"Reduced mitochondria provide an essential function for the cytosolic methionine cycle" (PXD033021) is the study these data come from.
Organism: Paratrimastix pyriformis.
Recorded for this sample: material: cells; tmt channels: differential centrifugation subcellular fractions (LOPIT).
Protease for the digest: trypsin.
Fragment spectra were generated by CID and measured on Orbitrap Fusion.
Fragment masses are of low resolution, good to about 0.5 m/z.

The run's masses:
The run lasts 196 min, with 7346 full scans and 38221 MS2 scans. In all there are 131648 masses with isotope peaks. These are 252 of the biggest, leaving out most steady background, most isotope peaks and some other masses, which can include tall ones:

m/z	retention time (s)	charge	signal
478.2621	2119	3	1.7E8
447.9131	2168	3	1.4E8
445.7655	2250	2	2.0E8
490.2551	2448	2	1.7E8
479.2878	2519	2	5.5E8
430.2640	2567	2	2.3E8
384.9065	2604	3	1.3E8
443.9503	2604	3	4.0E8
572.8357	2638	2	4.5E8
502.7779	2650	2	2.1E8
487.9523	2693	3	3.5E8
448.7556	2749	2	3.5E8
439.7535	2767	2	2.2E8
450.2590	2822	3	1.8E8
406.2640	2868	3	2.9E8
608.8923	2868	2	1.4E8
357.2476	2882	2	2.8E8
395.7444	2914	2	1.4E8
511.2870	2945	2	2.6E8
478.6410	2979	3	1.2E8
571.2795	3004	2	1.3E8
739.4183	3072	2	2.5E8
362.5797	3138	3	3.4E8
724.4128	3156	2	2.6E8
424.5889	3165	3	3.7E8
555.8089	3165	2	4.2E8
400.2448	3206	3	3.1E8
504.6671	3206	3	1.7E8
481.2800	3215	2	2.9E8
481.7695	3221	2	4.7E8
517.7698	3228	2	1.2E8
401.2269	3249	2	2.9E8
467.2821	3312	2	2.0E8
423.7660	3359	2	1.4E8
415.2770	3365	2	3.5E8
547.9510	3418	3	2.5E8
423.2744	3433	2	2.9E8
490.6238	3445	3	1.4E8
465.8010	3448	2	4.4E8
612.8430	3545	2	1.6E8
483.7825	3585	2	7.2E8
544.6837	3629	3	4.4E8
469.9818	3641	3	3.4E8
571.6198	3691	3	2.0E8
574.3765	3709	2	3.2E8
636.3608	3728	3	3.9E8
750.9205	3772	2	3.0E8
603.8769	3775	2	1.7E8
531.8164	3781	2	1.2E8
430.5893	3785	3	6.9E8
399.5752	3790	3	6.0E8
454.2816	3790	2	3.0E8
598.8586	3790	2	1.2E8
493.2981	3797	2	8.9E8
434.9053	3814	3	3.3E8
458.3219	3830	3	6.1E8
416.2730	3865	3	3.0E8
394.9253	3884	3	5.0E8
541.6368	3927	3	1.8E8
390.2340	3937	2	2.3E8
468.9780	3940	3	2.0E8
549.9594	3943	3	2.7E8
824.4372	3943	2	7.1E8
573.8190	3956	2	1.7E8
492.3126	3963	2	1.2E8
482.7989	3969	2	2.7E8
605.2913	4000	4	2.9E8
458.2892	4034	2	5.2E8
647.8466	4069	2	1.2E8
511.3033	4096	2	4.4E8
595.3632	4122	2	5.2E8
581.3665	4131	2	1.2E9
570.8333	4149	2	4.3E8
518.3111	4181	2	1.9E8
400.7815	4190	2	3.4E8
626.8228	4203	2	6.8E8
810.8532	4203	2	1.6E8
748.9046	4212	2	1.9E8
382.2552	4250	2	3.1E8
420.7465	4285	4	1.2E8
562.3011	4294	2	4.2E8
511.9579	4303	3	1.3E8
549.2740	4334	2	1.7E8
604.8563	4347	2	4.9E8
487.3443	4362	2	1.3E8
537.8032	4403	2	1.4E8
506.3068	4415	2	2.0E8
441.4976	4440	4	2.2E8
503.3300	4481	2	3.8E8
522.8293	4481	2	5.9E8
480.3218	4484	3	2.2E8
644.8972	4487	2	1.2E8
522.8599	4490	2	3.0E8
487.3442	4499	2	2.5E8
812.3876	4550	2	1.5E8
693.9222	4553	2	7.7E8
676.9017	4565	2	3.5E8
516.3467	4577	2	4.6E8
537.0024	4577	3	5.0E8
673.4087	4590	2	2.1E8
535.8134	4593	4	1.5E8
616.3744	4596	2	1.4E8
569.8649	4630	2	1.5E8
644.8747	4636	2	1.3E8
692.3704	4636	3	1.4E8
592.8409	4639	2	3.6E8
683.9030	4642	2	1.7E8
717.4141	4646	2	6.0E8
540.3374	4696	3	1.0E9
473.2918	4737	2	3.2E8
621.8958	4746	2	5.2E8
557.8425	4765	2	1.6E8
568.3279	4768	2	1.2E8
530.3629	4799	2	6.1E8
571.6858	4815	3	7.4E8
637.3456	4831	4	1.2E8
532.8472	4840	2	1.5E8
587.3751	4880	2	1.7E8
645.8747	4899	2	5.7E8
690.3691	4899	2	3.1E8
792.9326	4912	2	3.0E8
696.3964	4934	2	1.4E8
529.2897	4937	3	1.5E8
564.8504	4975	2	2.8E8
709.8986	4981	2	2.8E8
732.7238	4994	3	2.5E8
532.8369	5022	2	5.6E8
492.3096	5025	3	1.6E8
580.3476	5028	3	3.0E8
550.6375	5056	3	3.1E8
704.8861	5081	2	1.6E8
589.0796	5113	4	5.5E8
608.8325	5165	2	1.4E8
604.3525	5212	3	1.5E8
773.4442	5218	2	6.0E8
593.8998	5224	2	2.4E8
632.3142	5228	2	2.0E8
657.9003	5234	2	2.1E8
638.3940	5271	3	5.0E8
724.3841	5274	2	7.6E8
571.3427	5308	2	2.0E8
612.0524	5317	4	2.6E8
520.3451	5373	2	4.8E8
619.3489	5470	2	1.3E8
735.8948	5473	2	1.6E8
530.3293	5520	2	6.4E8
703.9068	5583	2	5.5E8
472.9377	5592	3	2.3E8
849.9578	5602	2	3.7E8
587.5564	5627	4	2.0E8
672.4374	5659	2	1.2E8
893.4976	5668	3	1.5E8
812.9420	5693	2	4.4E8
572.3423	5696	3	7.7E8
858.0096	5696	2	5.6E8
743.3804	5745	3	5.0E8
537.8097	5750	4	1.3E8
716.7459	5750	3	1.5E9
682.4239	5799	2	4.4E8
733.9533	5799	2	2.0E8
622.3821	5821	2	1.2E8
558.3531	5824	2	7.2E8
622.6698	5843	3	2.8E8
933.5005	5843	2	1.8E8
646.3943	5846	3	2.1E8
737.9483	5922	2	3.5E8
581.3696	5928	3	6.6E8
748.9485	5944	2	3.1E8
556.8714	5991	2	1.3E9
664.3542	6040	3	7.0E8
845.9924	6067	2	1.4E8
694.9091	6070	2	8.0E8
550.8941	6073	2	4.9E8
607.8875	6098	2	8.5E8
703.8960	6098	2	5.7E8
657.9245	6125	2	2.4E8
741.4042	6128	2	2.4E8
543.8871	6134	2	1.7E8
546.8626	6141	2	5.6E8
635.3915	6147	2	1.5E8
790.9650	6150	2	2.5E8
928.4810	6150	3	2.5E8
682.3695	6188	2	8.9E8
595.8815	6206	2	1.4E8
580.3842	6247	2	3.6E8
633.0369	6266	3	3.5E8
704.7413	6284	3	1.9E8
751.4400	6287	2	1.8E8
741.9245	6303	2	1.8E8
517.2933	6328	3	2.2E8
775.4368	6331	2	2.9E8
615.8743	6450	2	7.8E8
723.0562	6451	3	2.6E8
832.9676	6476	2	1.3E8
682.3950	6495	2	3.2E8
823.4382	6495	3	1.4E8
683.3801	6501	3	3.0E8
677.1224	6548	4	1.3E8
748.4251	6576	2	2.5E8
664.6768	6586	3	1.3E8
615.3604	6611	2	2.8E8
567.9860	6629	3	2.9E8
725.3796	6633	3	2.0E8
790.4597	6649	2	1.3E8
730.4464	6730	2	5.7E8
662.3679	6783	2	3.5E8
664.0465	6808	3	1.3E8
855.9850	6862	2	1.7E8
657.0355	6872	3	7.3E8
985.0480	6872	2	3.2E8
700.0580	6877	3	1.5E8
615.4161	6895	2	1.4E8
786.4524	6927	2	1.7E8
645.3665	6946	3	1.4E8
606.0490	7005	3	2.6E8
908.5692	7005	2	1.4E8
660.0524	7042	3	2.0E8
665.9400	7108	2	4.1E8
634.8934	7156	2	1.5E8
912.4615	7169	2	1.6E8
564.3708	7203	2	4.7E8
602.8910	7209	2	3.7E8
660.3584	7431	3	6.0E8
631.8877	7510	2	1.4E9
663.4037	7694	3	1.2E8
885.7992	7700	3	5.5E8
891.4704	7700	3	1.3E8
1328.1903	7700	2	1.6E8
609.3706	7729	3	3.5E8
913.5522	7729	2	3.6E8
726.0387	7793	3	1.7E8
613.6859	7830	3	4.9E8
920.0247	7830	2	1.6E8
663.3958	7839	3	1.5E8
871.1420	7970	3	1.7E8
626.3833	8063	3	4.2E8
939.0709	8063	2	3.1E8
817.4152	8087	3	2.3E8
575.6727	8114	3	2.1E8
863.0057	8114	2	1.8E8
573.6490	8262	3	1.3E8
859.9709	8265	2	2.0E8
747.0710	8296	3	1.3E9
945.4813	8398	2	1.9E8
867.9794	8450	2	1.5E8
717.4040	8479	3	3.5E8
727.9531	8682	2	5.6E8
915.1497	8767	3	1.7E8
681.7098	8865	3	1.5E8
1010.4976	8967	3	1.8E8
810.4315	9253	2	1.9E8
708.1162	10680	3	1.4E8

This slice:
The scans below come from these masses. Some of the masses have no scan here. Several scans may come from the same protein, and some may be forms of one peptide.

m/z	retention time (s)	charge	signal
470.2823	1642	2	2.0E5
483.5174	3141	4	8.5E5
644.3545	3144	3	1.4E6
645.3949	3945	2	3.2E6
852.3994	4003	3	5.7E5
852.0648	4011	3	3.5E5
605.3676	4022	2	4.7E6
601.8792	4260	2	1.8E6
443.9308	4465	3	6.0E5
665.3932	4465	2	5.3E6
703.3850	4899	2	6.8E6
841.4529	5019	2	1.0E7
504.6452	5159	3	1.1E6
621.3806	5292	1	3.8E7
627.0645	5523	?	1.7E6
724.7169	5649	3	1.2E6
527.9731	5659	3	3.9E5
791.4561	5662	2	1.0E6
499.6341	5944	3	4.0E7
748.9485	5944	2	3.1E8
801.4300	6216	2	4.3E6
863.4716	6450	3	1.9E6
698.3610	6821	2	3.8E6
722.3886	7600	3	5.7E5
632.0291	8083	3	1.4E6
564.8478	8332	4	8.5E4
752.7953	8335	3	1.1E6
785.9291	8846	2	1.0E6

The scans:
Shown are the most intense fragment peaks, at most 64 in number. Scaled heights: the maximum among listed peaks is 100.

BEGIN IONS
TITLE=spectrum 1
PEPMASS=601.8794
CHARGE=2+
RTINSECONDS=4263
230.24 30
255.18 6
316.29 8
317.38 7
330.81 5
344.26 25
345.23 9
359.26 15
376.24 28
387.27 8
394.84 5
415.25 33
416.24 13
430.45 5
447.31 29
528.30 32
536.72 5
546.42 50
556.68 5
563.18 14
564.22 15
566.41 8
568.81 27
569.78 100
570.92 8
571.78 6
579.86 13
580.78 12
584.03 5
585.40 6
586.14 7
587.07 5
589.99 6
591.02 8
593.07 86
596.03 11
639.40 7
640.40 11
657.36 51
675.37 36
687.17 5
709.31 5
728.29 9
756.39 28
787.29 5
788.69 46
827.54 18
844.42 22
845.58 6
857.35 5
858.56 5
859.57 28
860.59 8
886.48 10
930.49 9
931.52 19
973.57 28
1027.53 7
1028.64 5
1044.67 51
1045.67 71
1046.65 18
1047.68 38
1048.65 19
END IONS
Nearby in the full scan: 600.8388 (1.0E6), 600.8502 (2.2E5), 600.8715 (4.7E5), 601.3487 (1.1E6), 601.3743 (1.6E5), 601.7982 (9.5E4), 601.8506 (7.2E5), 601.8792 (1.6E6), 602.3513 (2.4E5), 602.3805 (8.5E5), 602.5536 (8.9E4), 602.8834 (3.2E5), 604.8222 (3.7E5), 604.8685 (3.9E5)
Candidate peptides: {"(+229.16)-NALEVAK(+229.16)": 0.99}
Source protein: Epidermal growth factor receptor substrate 15 (PAPYR_9630, A0ABQ8U7U6)
Explained peaks:
316.29,a1
344.26,b1
359.26,y1-NH3
376.24,y1
387.27,a2
394.84,y5²⁺
415.25,b2
416.24,b2+i
447.31,y2
528.30,b3
546.42,y3
593.07,p-H2O²⁺
639.40,b4-H2O
640.40,b4-NH3
657.36,b4
675.37,y4
756.39,b5
788.69,y5
827.54,b6
859.57,y6
860.59,y6+i

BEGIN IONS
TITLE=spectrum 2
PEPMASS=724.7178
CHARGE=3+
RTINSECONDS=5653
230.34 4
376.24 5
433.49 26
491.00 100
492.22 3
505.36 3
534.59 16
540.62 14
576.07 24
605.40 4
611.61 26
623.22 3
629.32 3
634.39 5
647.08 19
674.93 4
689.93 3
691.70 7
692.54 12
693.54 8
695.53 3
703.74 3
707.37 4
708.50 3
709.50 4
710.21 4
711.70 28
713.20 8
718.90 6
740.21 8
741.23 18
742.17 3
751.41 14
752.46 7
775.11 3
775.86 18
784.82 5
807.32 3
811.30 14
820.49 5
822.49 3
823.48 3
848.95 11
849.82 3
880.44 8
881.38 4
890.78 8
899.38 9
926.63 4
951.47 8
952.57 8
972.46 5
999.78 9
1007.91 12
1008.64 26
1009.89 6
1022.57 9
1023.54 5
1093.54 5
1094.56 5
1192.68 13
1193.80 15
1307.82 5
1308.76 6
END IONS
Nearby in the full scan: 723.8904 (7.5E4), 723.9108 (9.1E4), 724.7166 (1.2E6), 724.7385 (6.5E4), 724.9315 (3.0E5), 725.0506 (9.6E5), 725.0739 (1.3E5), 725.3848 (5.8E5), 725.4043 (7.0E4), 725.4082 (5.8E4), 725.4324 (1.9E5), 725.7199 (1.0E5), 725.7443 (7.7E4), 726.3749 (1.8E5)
Candidate peptides: {"(+229.16)-YK(+229.16)DDVAAAEGAFTAER": 0.99}
Source protein: Myosin-2 heavy chain (PAPYR_185, A0ABQ8UV24)
Explained peaks:
433.49,b3²⁺
491.00,b4²⁺
540.62,b5²⁺
576.07,b6²⁺
605.40,y5-H2O
611.61,b7²⁺
623.22,y5
647.08,b8²⁺
711.70,b9²⁺ or y14²⁺
718.90,p-H2O³⁺
740.21,b10²⁺
751.41,y7
752.46,y7+i
775.86,b11²⁺
848.95,b12²⁺
880.44,y8
881.38,y8+i
899.38,b13²⁺
951.47,y9
952.57,a4
999.78,b15²⁺
1022.57,y10
1023.54,y10+i
1093.54,y11
1192.68,y12
1193.80,a7
1307.82,y13

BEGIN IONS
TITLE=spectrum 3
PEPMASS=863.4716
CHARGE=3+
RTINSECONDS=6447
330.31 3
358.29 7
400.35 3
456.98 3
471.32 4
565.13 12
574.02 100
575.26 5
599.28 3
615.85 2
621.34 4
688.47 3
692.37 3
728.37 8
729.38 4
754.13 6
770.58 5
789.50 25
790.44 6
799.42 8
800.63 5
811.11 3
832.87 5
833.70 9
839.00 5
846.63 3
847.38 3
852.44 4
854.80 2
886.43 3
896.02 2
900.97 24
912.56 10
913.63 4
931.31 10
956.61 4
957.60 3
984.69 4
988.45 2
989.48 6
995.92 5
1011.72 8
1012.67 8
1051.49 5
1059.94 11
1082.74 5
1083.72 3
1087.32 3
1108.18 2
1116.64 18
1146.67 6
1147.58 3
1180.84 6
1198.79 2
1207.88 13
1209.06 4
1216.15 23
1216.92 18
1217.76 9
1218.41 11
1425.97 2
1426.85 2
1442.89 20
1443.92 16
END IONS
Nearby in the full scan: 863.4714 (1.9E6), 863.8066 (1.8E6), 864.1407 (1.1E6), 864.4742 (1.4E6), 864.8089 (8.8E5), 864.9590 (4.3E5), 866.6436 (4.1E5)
Candidate peptides: {"(+229.16)-QIQEALVAMNDK(+229.16)PAGFGQGR": 0.99}
Source protein: Ufm1-specific protease 2 (PAPYR_4349, A0ABQ8USA4)
Explained peaks:
330.31,a1
358.29,b1
471.32,b2
574.02,y9²⁺
599.28,b3
621.34,y6
688.47,y11²⁺
692.37,y7
728.37,b4
729.38,b4+i
754.13,y12²⁺
789.50,y8 or y13²⁺
799.42,b5
839.00,y14²⁺
900.97,b12²⁺
912.56,b6
913.63,b6+i
931.31,y16²⁺
984.69,b14²⁺
1011.72,b7
1059.94,y18²⁺
1082.74,b8
1083.72,b8+i
1146.67,y9
1147.58,y9+i
1207.88,b19²⁺
1442.89,b11
1443.92,b11+i

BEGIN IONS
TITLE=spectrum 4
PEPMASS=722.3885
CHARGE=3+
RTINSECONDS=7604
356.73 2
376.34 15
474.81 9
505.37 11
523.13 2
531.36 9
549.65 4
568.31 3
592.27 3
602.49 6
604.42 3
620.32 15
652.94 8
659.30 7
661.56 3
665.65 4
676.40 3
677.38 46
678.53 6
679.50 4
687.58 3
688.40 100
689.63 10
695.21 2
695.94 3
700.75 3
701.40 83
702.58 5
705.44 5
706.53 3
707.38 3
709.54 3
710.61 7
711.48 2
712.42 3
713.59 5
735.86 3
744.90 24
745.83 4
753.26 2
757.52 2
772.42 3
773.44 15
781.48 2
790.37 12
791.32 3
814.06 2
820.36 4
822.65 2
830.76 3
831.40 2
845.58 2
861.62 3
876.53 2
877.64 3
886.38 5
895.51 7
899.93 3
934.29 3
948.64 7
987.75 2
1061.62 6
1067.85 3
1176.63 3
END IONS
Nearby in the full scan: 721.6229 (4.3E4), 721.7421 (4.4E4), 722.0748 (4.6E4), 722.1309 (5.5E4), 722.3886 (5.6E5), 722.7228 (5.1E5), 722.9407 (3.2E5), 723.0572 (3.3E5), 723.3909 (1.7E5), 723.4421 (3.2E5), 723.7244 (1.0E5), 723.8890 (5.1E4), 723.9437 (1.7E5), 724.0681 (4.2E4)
Candidate peptides: {"(+229.16)-YQADLGALDQALGDEK(+229.16)": 0.99}
Source protein: Myosin-2 heavy chain (PAPYR_185, A0ABQ8UV24)
Explained peaks:
376.34,y1
474.81,b7²⁺
505.37,y2
531.36,b8²⁺
592.27,b3
620.32,y3
652.94,b10²⁺
677.38,y4
678.53,y4+i
688.40,b11²⁺
707.38,b4
744.90,b12²⁺
772.42,y5-H2O
773.44,b13²⁺ or y5-NH3
790.37,y5
791.32,y5+i
861.62,y6
895.51,b15²⁺
948.64,b7
1061.62,b8
1176.63,b9

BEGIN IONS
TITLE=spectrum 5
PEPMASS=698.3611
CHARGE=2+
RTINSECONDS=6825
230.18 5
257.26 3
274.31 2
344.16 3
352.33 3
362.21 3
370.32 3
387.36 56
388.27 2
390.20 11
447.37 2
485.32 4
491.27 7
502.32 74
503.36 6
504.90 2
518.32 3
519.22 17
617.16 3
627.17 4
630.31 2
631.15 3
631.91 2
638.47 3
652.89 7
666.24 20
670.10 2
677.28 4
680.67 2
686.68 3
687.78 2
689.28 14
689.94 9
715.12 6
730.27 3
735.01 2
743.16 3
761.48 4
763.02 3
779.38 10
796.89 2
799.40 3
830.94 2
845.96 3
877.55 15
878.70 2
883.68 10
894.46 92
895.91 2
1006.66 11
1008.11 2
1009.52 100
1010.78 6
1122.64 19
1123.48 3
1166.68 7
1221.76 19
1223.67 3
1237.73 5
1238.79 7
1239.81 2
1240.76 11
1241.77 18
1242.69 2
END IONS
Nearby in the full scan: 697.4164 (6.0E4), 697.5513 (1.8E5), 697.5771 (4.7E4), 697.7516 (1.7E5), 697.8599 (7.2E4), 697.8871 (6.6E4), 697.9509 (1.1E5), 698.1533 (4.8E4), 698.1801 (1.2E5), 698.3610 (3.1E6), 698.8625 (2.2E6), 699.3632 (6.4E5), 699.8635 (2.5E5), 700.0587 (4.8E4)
Candidate peptides: {"(+229.16)-C(+57.02)EFIN(+0.98)DLVR": 0.99}
Source protein: Multisubstrate pseudouridine synthase 7 (PAPYR_1242, A0ABQ8USG0)
Explained peaks:
257.26,y2-NH3
274.31,y2
362.21,a1
370.32,y3-NH3
387.36,y3
388.27,y3+i
390.20,b1
485.32,y4-NH3
491.27,a2
502.32,y4
503.36,y4+i
519.22,b2
638.47,a3
666.24,b3
689.28,p-H2O²⁺
761.48,b4-H2O
779.38,b4
877.55,y7
878.70,y7+i
894.46,b5
1006.66,y8
1009.52,b6
1122.64,b7
1123.48,b7+i
1221.76,b8

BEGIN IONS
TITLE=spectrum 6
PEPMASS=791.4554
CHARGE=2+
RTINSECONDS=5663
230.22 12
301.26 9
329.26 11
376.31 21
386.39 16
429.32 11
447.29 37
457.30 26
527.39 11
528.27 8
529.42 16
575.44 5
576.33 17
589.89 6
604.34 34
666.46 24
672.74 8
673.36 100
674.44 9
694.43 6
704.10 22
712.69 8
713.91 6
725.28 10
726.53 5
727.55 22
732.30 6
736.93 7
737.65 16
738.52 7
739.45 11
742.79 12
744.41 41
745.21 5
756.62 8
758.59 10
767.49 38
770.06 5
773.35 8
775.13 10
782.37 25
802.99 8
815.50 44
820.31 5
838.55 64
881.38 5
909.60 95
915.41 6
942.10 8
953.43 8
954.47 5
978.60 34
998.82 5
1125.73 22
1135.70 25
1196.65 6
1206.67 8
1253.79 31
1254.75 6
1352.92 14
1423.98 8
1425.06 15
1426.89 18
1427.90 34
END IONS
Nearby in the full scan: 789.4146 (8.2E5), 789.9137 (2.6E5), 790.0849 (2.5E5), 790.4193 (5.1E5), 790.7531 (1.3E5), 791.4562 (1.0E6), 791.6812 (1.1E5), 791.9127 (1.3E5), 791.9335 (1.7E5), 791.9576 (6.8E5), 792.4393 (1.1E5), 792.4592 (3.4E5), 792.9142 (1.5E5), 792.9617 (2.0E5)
Candidate peptides: {"(+229.16)-VGAFYAAPEAK(+229.16)": 0.99}
Source protein: Multisubstrate pseudouridine synthase 7 (PAPYR_1242, A0ABQ8USG0)
Explained peaks:
301.26,a1
329.26,b1
376.31,y1
386.39,b2
429.32,a3 or y2-H2O
447.29,y2
457.30,b3
576.33,y3
589.89,y9-H2O²⁺
604.34,b4
673.36,y4
674.44,y4+i
726.53,y5-H2O
727.55,y5-NH3
739.45,a5
744.41,y5
745.21,y5+i
767.49,b5
782.37,p-H2O²⁺
815.50,y6
820.31,b6-H2O
838.55,b6
909.60,b7
978.60,y7
1125.73,y8
1135.70,b9
1196.65,y9
1206.67,b10
1253.79,y10
1254.75,y10+i

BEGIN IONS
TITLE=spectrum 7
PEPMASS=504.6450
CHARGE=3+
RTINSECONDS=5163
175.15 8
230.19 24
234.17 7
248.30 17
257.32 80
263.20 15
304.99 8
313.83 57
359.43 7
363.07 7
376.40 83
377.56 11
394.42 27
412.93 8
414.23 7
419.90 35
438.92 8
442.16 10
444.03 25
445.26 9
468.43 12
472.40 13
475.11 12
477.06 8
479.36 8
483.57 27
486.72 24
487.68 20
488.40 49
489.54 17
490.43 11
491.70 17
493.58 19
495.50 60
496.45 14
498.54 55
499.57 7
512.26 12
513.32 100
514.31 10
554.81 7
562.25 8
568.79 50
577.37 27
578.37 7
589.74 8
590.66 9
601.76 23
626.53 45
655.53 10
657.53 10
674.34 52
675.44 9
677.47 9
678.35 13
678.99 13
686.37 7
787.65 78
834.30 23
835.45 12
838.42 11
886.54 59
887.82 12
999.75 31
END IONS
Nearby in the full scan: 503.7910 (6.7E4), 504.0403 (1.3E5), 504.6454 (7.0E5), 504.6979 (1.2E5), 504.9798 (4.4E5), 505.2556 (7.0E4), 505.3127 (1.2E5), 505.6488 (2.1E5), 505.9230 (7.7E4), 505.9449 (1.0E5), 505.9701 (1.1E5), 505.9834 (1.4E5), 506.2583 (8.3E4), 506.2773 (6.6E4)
Candidate peptides: {"(+229.16)-EVSELVLHK(+229.16)": 0.99}
Source protein: Uncharacterized protein (PAPYR_6887, A0ABQ8UEG0)
Explained peaks:
257.32,y2²⁺
313.83,y3²⁺
376.40,y1
377.56,y1+i
394.42,b5²⁺
419.90,y5²⁺
444.03,b6²⁺
495.50,y2-H2O
496.45,y2-H2O+i
513.32,y2
514.31,y2+i
568.79,b8²⁺
577.37,y8²⁺
626.53,y3
674.34,b4
675.44,b4+i
787.65,b5
886.54,b6
999.75,b7

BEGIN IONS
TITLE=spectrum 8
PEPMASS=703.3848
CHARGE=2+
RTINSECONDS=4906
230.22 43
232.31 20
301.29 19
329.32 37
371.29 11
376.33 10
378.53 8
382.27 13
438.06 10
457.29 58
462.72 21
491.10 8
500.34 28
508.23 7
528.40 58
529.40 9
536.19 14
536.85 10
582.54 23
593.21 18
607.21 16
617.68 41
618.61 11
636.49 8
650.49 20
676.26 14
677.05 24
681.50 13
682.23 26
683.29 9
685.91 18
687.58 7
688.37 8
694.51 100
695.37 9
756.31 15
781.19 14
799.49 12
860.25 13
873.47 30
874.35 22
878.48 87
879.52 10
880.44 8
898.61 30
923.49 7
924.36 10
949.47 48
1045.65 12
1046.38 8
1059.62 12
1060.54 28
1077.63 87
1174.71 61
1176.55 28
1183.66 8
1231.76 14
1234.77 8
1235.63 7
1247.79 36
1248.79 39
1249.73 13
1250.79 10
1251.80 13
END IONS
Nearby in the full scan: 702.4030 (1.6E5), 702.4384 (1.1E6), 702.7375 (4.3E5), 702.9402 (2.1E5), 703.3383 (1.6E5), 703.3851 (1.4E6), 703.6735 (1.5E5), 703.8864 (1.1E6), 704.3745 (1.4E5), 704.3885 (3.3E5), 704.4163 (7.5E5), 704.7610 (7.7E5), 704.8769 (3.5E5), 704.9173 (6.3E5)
Candidate peptides: {"(+229.16)-VQAPSSVFEGR": 0.99}
Source protein: Ufm1-specific protease 2 (PAPYR_4349, A0ABQ8USA4)
Explained peaks:
232.31,y2
301.29,a1
329.32,b1
457.29,b2
500.34,a3
508.23,y4
528.40,b3
529.40,b3+i
799.49,b6
878.48,y8
879.52,y8+i
898.61,b7
949.47,y9
1045.65,b8
1059.62,y10-H2O
1060.54,y10-NH3
1077.63,y10
1174.71,b9
1231.76,b10

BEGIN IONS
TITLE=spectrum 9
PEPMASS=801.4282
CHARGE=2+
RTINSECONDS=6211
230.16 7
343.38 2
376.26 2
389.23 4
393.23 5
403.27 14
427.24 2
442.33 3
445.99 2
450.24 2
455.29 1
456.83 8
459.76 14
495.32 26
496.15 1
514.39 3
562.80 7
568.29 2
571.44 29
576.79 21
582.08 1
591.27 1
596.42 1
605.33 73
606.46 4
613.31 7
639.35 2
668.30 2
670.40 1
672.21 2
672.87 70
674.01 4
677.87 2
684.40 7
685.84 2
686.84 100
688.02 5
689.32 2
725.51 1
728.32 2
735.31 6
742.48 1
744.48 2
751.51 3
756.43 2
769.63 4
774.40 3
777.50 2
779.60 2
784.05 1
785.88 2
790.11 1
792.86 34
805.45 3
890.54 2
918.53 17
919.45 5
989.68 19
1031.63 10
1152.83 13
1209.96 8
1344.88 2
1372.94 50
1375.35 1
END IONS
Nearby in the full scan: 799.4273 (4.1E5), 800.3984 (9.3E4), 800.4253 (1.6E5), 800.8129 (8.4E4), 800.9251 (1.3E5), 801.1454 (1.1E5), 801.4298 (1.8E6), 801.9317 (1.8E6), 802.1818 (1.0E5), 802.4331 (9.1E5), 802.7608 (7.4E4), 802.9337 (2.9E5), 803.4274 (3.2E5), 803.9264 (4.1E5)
Candidate peptides: {"(+229.16)-LVEPHIAYGYPN": 0.99}
Source protein: Multisubstrate pseudouridine synthase 7 (PAPYR_1242, A0ABQ8USG0)
Explained peaks:
230.16,y2
343.38,b1
393.23,y3
442.33,b2
450.24,y4
459.76,b6²⁺
495.32,b7²⁺
571.44,b3
576.79,b8²⁺
605.33,b9²⁺
613.31,y5
684.40,y6
686.84,b10²⁺
777.50,a5
792.86,p-H2O²⁺
805.45,b5
918.53,b6
919.45,b6+i
989.68,b7
1031.63,y9
1152.83,b8
1209.96,b9
1372.94,b10

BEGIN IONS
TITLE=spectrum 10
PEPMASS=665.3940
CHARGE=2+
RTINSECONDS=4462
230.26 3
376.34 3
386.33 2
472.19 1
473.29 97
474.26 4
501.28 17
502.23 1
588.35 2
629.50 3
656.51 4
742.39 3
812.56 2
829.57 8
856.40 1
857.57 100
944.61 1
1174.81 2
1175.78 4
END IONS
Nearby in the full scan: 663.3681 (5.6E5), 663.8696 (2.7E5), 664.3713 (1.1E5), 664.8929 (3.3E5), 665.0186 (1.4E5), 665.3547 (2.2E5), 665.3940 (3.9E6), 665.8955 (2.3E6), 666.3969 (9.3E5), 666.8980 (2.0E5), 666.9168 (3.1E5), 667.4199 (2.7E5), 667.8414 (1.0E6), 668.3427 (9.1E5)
Candidate peptides: {"(+229.16)-GVN(+0.98)QLDPK(+229.16)": 0.99}
Source protein: Multisubstrate pseudouridine synthase 7 (PAPYR_1242, A0ABQ8USG0)
Explained peaks:
376.34,y1
386.33,b2
473.29,y2 or a3
501.28,b3
502.23,b3+i
588.35,y3
629.50,b4
656.51,p-H2O²⁺
742.39,b5
812.56,y5-NH3
857.57,b6

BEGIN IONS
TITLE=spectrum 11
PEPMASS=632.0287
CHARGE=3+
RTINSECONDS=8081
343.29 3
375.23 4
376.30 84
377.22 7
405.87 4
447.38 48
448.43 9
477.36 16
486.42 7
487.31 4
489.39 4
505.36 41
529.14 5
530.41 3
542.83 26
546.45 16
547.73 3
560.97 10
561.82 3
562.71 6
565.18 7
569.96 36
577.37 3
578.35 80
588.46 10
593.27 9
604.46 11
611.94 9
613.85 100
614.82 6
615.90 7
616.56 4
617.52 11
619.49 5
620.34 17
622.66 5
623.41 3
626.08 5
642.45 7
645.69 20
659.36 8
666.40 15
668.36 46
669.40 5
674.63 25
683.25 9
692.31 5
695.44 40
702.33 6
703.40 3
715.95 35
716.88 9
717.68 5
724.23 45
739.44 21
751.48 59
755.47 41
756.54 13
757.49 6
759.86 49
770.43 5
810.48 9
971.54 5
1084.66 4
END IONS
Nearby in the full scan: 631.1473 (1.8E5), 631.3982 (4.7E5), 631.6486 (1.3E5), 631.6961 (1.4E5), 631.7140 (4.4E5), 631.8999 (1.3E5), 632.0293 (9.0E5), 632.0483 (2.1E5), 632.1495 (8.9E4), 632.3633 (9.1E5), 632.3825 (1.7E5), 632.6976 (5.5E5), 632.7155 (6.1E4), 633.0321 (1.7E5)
Candidate peptides: {"(+229.16)-IPDFPTAIAAYEK(+229.16)": 0.99}
Source protein: Multisubstrate pseudouridine synthase 7 (PAPYR_1242, A0ABQ8USG0)
Explained peaks:
343.29,b1
376.30,y1
377.22,y1+i
405.87,y5²⁺
477.36,b7-H2O²⁺
486.42,b7²⁺
505.36,y2
542.83,b8²⁺
578.35,b9²⁺
613.85,b10²⁺
668.36,y3
669.40,y3+i
695.44,b11²⁺
702.33,b4
703.40,b4+i
739.44,y4
759.86,b12²⁺
810.48,y5
971.54,b7
1084.66,b8

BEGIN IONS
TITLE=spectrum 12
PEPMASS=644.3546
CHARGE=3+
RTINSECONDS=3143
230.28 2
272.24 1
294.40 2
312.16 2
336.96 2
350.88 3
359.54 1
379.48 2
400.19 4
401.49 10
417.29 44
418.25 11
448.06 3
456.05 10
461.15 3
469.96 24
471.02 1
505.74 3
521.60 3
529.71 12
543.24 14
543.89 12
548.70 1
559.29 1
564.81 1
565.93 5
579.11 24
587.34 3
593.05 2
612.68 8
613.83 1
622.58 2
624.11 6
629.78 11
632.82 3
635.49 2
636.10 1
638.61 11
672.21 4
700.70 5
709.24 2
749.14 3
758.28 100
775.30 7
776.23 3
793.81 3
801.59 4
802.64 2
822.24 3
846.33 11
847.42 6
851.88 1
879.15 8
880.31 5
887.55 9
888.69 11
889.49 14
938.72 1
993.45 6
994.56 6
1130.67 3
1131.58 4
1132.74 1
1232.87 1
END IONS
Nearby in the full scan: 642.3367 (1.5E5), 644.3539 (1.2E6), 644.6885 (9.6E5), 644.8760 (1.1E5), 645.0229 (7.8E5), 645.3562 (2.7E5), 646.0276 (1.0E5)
Candidate peptides: {"(+229.16)-K(+229.16)LTHFAEGGDAGNR": 0.99}
Source protein: Multisubstrate pseudouridine synthase 7 (PAPYR_1242, A0ABQ8USG0)
Explained peaks:
294.40,b1²⁺
350.88,b2²⁺
400.19,y4-NH3
401.49,b3²⁺
417.29,y4
418.25,y4+i
469.96,b4²⁺
529.71,b11³⁺
543.24,b5²⁺
565.93,y11²⁺
579.11,b6²⁺
587.34,b1
638.61,p-H2O³⁺
758.28,b10²⁺
775.30,y8
776.23,y8+i
801.59,b3
802.64,b3+i
822.24,b12²⁺
846.33,y9
847.42,y9+i
879.15,b13²⁺
993.45,y10
1130.67,y11

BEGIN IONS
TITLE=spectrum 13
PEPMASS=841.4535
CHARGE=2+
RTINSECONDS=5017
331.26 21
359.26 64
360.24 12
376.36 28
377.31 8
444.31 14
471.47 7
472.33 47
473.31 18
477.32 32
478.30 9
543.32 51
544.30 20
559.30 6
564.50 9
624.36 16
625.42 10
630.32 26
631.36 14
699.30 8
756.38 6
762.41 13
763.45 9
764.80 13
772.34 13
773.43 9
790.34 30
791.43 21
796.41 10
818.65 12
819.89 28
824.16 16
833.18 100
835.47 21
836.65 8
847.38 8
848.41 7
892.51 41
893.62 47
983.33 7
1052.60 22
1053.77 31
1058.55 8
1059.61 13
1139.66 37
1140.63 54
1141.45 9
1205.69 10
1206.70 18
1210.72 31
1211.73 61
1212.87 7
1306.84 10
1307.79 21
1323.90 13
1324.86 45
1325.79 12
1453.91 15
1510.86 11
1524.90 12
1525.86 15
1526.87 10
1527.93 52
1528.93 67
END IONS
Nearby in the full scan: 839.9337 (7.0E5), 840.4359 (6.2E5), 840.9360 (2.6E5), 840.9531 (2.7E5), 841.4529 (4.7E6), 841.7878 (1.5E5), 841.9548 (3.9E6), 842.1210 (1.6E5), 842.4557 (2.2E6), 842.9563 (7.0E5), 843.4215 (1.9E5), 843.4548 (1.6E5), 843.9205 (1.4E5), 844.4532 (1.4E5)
Candidate peptides: {"(+229.16)-EIASC(+57.02)GPNFTK(+229.16)": 0.99}
Source protein: Multisubstrate pseudouridine synthase 7 (PAPYR_1242, A0ABQ8USG0)
Explained peaks:
331.26,a1
359.26,b1
360.24,b1+i
376.36,y1
377.31,y1+i
444.31,a2
472.33,b2
473.31,b2+i
477.32,y2
478.30,y2+i
543.32,b3
544.30,b3+i
624.36,y3
630.32,b4
631.36,b4+i
762.41,a5
772.34,b5-H2O
790.34,b5
835.47,y5
836.65,y5+i
847.38,b6
892.51,y6
1052.60,y7
1058.55,b8
1139.66,y8
1205.69,b9
1210.72,y9

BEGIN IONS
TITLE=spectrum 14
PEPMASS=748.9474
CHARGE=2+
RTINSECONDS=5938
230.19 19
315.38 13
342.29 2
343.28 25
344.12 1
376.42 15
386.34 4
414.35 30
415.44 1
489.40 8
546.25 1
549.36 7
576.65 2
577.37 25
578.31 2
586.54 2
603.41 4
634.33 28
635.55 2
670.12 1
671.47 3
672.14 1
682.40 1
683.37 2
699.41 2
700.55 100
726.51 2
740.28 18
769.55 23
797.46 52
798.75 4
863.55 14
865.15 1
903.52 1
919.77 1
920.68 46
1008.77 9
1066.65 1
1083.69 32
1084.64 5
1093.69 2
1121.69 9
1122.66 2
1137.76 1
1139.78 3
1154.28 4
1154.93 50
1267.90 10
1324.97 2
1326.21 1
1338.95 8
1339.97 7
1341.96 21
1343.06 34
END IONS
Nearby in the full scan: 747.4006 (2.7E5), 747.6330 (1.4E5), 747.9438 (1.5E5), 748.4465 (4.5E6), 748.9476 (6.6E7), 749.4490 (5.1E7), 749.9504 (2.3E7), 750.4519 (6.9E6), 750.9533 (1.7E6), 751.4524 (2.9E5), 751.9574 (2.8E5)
Candidate peptides: {"(+229.16)-IAYGYPNLK(+229.16)": 0.99}
Source protein: Multisubstrate pseudouridine synthase 7 (PAPYR_1242, A0ABQ8USG0)
Explained peaks:
315.38,a1
343.28,b1
376.42,y1
386.34,a2
414.35,b2
415.44,b2+i
489.40,y2
549.36,a3
577.37,b3
578.31,b3+i
586.54,y3-NH3
603.41,y3
634.33,b4
700.55,y4
740.28,p-H2O²⁺
769.55,a5
797.46,b5
863.55,y5
920.68,y6
1008.77,b7
1083.69,y7
1084.64,y7+i
1093.69,a8
1121.69,b8
1122.66,b8+i
1154.93,y8

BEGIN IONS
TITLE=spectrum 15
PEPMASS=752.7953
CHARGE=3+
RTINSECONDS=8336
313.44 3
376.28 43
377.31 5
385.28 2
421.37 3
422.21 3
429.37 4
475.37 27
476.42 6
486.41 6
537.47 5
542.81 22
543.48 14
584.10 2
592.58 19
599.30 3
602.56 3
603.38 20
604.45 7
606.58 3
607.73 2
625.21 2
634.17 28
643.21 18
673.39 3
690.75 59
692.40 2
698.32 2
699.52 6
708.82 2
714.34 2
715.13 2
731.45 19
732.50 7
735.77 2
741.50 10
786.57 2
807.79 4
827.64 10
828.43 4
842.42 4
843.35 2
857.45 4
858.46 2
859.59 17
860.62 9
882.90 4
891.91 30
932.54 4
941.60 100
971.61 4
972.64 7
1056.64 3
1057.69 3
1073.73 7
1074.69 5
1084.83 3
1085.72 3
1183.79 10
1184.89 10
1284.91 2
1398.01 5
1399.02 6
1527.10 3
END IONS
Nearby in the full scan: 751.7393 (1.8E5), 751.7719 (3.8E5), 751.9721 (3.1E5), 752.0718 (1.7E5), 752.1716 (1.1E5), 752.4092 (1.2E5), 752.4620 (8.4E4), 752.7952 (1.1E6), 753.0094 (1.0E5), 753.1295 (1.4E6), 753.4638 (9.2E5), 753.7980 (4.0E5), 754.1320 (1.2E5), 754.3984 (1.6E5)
Candidate peptides: {"(+229.16)-LTTQLANLVTLQQQVK(+229.16)": 0.99}
Source protein: Epidermal growth factor receptor substrate 15 (PAPYR_9630, A0ABQ8U7U6)
Explained peaks:
376.28,y1
377.31,y1+i
475.37,y2
476.42,y2+i
537.47,y7²⁺
542.81,b8²⁺
592.58,b9²⁺
603.38,y3
604.45,y3+i
634.17,b10-H2O²⁺
643.21,b10²⁺ or y9²⁺
673.39,b4
690.75,b11-H2O²⁺
699.52,b11²⁺
731.45,y4
732.50,y4+i
786.57,b5
827.64,b13²⁺
857.45,b6
858.46,b6+i
859.59,y5
860.62,y5+i
891.91,b14²⁺
971.61,b7
972.64,y6
1073.73,y7
1074.69,y7+i
1084.83,b8
1183.79,b9
1284.91,b10
1398.01,b11

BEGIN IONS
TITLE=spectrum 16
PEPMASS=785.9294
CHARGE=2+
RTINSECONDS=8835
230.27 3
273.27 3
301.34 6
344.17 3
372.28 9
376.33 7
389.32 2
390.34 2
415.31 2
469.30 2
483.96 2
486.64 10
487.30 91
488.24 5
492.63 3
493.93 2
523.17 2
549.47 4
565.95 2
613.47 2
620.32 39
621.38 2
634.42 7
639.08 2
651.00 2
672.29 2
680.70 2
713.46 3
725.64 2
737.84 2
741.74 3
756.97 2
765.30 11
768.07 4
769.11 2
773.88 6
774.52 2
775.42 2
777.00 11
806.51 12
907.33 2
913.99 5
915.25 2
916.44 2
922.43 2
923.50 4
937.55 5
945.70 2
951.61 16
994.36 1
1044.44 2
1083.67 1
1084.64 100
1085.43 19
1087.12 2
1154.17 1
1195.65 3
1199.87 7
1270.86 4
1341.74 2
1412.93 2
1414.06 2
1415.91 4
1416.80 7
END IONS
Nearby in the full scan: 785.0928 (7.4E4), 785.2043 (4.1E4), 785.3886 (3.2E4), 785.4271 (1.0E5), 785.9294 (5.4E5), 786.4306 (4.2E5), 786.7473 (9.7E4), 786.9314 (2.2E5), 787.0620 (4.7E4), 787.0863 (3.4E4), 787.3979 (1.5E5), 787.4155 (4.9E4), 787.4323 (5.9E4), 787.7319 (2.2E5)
Candidate peptides: {"(+229.16)-AAN(+0.98)FMWPFK(+229.16)": 0.99}
Source protein: Multisubstrate pseudouridine synthase 7 (PAPYR_1242, A0ABQ8USG0)
Explained peaks:
273.27,a1
301.34,b1
344.17,a2
372.28,b2
376.33,y1
487.30,b3
488.24,b3+i
620.32,y3
621.38,y3+i
634.42,b4
765.30,b5
777.00,p-H2O²⁺
806.51,y4
923.50,a6
937.55,y5
951.61,b6
1084.64,y6
1195.65,b8

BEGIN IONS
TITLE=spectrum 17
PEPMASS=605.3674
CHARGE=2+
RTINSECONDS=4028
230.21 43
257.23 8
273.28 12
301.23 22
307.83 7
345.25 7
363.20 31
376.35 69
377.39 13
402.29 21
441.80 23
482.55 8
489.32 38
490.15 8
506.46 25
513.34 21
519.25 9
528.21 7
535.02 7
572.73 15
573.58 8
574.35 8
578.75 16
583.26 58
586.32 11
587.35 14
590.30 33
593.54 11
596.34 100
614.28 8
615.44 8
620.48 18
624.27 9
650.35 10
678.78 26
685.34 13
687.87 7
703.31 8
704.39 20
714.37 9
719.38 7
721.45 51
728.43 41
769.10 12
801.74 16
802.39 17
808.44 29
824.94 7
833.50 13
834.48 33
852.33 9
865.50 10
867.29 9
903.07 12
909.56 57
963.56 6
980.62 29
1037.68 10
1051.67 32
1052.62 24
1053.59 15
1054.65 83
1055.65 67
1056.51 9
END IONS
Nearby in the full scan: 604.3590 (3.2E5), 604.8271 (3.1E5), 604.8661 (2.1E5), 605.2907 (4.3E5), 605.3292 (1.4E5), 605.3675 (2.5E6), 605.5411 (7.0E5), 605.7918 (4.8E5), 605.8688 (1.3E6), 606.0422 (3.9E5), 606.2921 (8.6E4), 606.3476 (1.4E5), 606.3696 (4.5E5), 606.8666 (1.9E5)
Candidate peptides: {"(+229.16)-ATSTMLK(+229.16)": 0.99}
Source protein: Multisubstrate pseudouridine synthase 7 (PAPYR_1242, A0ABQ8USG0)
Explained peaks:
273.28,a1
301.23,b1
376.35,y1
377.39,y1+i
402.29,b2
489.32,b3 or y2
590.30,b4
596.34,p-H2O²⁺
620.48,y3
703.31,b5-H2O
721.45,y4
808.44,y5
834.48,b6
909.56,y6

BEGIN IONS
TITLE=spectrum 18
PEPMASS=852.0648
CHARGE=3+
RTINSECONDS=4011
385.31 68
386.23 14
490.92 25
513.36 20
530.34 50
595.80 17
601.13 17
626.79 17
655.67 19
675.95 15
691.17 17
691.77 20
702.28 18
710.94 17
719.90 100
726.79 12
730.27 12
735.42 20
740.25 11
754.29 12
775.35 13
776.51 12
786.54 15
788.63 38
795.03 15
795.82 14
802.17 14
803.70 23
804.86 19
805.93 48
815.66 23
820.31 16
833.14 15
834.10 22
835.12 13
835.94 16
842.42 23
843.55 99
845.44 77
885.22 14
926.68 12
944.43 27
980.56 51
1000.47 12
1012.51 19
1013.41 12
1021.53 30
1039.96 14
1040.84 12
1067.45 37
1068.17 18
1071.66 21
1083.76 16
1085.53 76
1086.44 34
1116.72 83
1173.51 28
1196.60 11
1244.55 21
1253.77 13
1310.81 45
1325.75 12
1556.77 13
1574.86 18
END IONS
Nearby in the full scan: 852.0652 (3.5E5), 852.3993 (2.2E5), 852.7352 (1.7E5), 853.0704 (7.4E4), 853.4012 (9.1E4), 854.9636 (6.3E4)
Candidate peptides: {"(+229.16)-AGGDAEDVGDGAGGESHGC(+57.02)LQPIR": 0.99}
Source protein: Uncharacterized protein (PAPYR_4255, A0ABQ8US24)
Explained peaks:
385.31,y3
386.23,y3+i
490.92,y8²⁺
513.36,y4
530.34,b4
675.95,y20³⁺
691.77,y13²⁺
719.90,y14²⁺
730.27,b6
735.42,b15-H2O²⁺
786.54,y6
805.93,y16²⁺
843.55,y7
845.44,b7
885.22,b18²⁺
944.43,b8
980.56,y8
1021.53,b20²⁺
1067.45,y9
1085.53,b21²⁺
1116.72,b10
1173.51,b11
1196.60,y10
1244.55,b12
1253.77,y11
1310.81,y12
1574.86,b16

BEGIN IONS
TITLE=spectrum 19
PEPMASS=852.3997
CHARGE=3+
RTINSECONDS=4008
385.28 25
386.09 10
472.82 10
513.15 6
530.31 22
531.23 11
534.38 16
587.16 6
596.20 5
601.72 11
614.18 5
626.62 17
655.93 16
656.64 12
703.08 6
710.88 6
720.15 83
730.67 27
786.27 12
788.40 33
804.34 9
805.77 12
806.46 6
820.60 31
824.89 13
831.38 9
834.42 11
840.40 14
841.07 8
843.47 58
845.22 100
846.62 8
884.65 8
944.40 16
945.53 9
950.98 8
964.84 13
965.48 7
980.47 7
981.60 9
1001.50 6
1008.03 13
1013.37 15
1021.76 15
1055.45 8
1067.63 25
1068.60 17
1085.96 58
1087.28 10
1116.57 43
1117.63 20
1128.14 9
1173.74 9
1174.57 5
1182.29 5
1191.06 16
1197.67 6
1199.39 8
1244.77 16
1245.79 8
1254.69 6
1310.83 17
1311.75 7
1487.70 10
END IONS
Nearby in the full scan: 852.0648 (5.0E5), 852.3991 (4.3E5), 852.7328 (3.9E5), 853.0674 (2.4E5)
Candidate peptides: {"(+229.16)-AGGDAEDVGDGAGGESHGC(+57.02)LQPIR at M+1": 0.99}
Source protein: Uncharacterized protein (PAPYR_4255, A0ABQ8US24)
Explained peaks:
385.28,y3
530.31,b4
534.38,y9²⁺
626.62,y5
655.93,y12²⁺
710.88,y14-H2O²⁺
720.15,y14²⁺
786.27,y6
805.77,y16²⁺
843.47,y7
845.22,b7
944.40,b8
945.53,b8+i
964.84,b19²⁺
980.47,y8
1001.50,b9
1013.37,y20²⁺
1021.76,b20²⁺
1067.63,y9
1068.60,y9+i
1085.96,b21²⁺
1116.57,b10
1117.63,b10+i
1173.74,b11
1174.57,b11+i
1244.77,b12
1245.79,b12+i
1310.83,y12
1311.75,y12+i
1487.70,b15

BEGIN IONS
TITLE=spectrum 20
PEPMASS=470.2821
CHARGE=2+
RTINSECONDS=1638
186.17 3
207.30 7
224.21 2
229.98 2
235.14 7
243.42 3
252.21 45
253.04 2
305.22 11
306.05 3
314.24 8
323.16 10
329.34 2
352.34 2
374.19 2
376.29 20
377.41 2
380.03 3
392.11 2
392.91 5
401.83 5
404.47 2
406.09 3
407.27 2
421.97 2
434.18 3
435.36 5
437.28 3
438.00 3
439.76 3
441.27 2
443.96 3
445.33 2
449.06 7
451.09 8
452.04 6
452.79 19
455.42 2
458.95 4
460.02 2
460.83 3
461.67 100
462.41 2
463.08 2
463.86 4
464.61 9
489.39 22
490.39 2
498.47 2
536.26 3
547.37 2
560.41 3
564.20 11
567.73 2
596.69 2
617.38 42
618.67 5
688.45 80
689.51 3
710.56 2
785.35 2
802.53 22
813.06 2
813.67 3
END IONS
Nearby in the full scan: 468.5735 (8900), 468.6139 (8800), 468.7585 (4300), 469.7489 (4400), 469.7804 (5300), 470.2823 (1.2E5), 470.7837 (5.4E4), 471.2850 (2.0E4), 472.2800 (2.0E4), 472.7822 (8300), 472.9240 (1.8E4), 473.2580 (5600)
Candidate peptides: {"HNAGALK(+229.16)": 0.99}
Source protein: Multisubstrate pseudouridine synthase 7 (PAPYR_1242, A0ABQ8USG0)
Explained peaks:
224.21,a2
235.14,b2-NH3
252.21,b2
305.22,b3-H2O
323.16,b3
376.29,y1
377.41,y1+i
434.18,b5-NH3
451.09,b5
461.67,p-H2O²⁺
489.39,y2
490.39,y2+i
536.26,a6
560.41,y3
564.20,b6
617.38,y4
688.45,y5
689.51,y5+i
802.53,y6

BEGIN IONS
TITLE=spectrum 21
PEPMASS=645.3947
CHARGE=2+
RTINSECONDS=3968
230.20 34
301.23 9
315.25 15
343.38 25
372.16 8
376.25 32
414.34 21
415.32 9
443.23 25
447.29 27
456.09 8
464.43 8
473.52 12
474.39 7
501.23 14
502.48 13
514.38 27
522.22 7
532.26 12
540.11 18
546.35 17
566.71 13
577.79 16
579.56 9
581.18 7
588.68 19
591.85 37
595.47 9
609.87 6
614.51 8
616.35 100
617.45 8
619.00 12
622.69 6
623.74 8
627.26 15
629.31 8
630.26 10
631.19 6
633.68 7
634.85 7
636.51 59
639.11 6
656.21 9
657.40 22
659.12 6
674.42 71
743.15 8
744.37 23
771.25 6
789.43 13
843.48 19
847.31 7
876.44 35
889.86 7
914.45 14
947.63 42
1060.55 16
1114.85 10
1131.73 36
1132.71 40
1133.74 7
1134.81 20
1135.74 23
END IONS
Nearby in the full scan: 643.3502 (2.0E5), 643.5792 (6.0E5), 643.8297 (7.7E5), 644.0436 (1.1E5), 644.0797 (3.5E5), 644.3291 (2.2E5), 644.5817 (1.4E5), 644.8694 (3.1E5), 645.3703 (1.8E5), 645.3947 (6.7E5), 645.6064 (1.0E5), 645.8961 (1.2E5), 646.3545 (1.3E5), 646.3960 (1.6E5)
Candidate peptides: {"(+229.16)-LASDQVAK(+229.16)": 0.99}
Source protein: Epidermal growth factor receptor substrate 15 (PAPYR_9630, A0ABQ8U7U6)
Explained peaks:
315.25,a1
343.38,b1
376.25,y1
414.34,b2
447.29,y2
501.23,b3
546.35,y3
616.35,b4
617.45,b4+i
636.51,p-H2O²⁺
657.40,y4-NH3
674.42,y4
744.37,b5
789.43,y5
843.48,b6
876.44,y6
914.45,b7
947.63,y7

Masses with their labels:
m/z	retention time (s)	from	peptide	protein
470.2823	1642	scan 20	HNAGALK(+229.16)	Multisubstrate pseudouridine synthase 7 (A0ABQ8USG0)
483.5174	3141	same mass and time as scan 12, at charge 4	(+229.16)-K(+229.16)LTHFAEGGDAGNR	Multisubstrate pseudouridine synthase 7 (A0ABQ8USG0)
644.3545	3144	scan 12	(+229.16)-K(+229.16)LTHFAEGGDAGNR	Multisubstrate pseudouridine synthase 7 (A0ABQ8USG0)
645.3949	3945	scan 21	(+229.16)-LASDQVAK(+229.16)	Epidermal growth factor receptor substrate 15 (A0ABQ8U7U6)
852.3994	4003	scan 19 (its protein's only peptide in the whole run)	(+229.16)-AGGDAEDVGDGAGGESHGC(+57.02)LQPIR at M+1	Uncharacterized protein (A0ABQ8US24) (rests on one peptide)
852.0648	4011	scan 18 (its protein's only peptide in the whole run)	(+229.16)-AGGDAEDVGDGAGGESHGC(+57.02)LQPIR	Uncharacterized protein (A0ABQ8US24) (rests on one peptide)
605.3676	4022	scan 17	(+229.16)-ATSTMLK(+229.16)	Multisubstrate pseudouridine synthase 7 (A0ABQ8USG0)
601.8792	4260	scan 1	(+229.16)-NALEVAK(+229.16)	Epidermal growth factor receptor substrate 15 (A0ABQ8U7U6)
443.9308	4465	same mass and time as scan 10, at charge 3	(+229.16)-GVN(+0.98)QLDPK(+229.16)	Multisubstrate pseudouridine synthase 7 (A0ABQ8USG0)
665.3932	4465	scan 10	(+229.16)-GVN(+0.98)QLDPK(+229.16)	Multisubstrate pseudouridine synthase 7 (A0ABQ8USG0)
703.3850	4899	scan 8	(+229.16)-VQAPSSVFEGR	Ufm1-specific protease 2 (A0ABQ8USA4)
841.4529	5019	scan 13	(+229.16)-EIASC(+57.02)GPNFTK(+229.16)	Multisubstrate pseudouridine synthase 7 (A0ABQ8USG0)
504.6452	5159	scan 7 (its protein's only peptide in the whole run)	(+229.16)-EVSELVLHK(+229.16)	Uncharacterized protein (A0ABQ8UEG0) (rests on one peptide)
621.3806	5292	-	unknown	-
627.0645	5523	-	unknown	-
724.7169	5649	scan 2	(+229.16)-YK(+229.16)DDVAAAEGAFTAER	Myosin-2 heavy chain (A0ABQ8UV24)
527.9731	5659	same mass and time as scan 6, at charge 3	(+229.16)-VGAFYAAPEAK(+229.16)	Multisubstrate pseudouridine synthase 7 (A0ABQ8USG0)
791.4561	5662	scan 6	(+229.16)-VGAFYAAPEAK(+229.16)	Multisubstrate pseudouridine synthase 7 (A0ABQ8USG0)
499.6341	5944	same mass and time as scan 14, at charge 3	(+229.16)-IAYGYPNLK(+229.16)	Multisubstrate pseudouridine synthase 7 (A0ABQ8USG0)
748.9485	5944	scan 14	(+229.16)-IAYGYPNLK(+229.16)	Multisubstrate pseudouridine synthase 7 (A0ABQ8USG0)
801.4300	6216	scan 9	(+229.16)-LVEPHIAYGYPN	Multisubstrate pseudouridine synthase 7 (A0ABQ8USG0)
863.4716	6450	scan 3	(+229.16)-QIQEALVAMNDK(+229.16)PAGFGQGR	Ufm1-specific protease 2 (A0ABQ8USA4)
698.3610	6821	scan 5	(+229.16)-C(+57.02)EFIN(+0.98)DLVR	Multisubstrate pseudouridine synthase 7 (A0ABQ8USG0)
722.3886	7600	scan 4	(+229.16)-YQADLGALDQALGDEK(+229.16)	Myosin-2 heavy chain (A0ABQ8UV24)
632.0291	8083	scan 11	(+229.16)-IPDFPTAIAAYEK(+229.16)	Multisubstrate pseudouridine synthase 7 (A0ABQ8USG0)
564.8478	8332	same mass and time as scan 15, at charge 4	(+229.16)-LTTQLANLVTLQQQVK(+229.16)	Epidermal growth factor receptor substrate 15 (A0ABQ8U7U6)
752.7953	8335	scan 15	(+229.16)-LTTQLANLVTLQQQVK(+229.16)	Epidermal growth factor receptor substrate 15 (A0ABQ8U7U6)
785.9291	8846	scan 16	(+229.16)-AAN(+0.98)FMWPFK(+229.16)	Multisubstrate pseudouridine synthase 7 (A0ABQ8USG0)

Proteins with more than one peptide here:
- Scans 1, 15 and 21: 3 peptides of Epidermal growth factor receptor substrate 15 (PAPYR_9630, A0ABQ8U7U6). These scans cover residues 748-771 and 792-798 of its 1237 residues.
- Scans 2 and 4: 2 peptides of Myosin-2 heavy chain (PAPYR_185, A0ABQ8UV24). These scans cover residues 6357-6372 and 6496-6511 of its 8148 residues.
- Scans 3 and 8: 2 peptides of Ufm1-specific protease 2 (PAPYR_4349, A0ABQ8USA4). These scans cover residues 134-144 and 481-500 of its 639 residues.
- Scans 5, 6, 9, 10, 11, 12, 13, 14, 16, 17 and 20: 11 peptides of Multisubstrate pseudouridine synthase 7 (PAPYR_1242, A0ABQ8USG0). These scans cover residues 63-75, 672-678, 715-725, 734-741, 765-785, 830-849 and 860-882 of its 885 residues.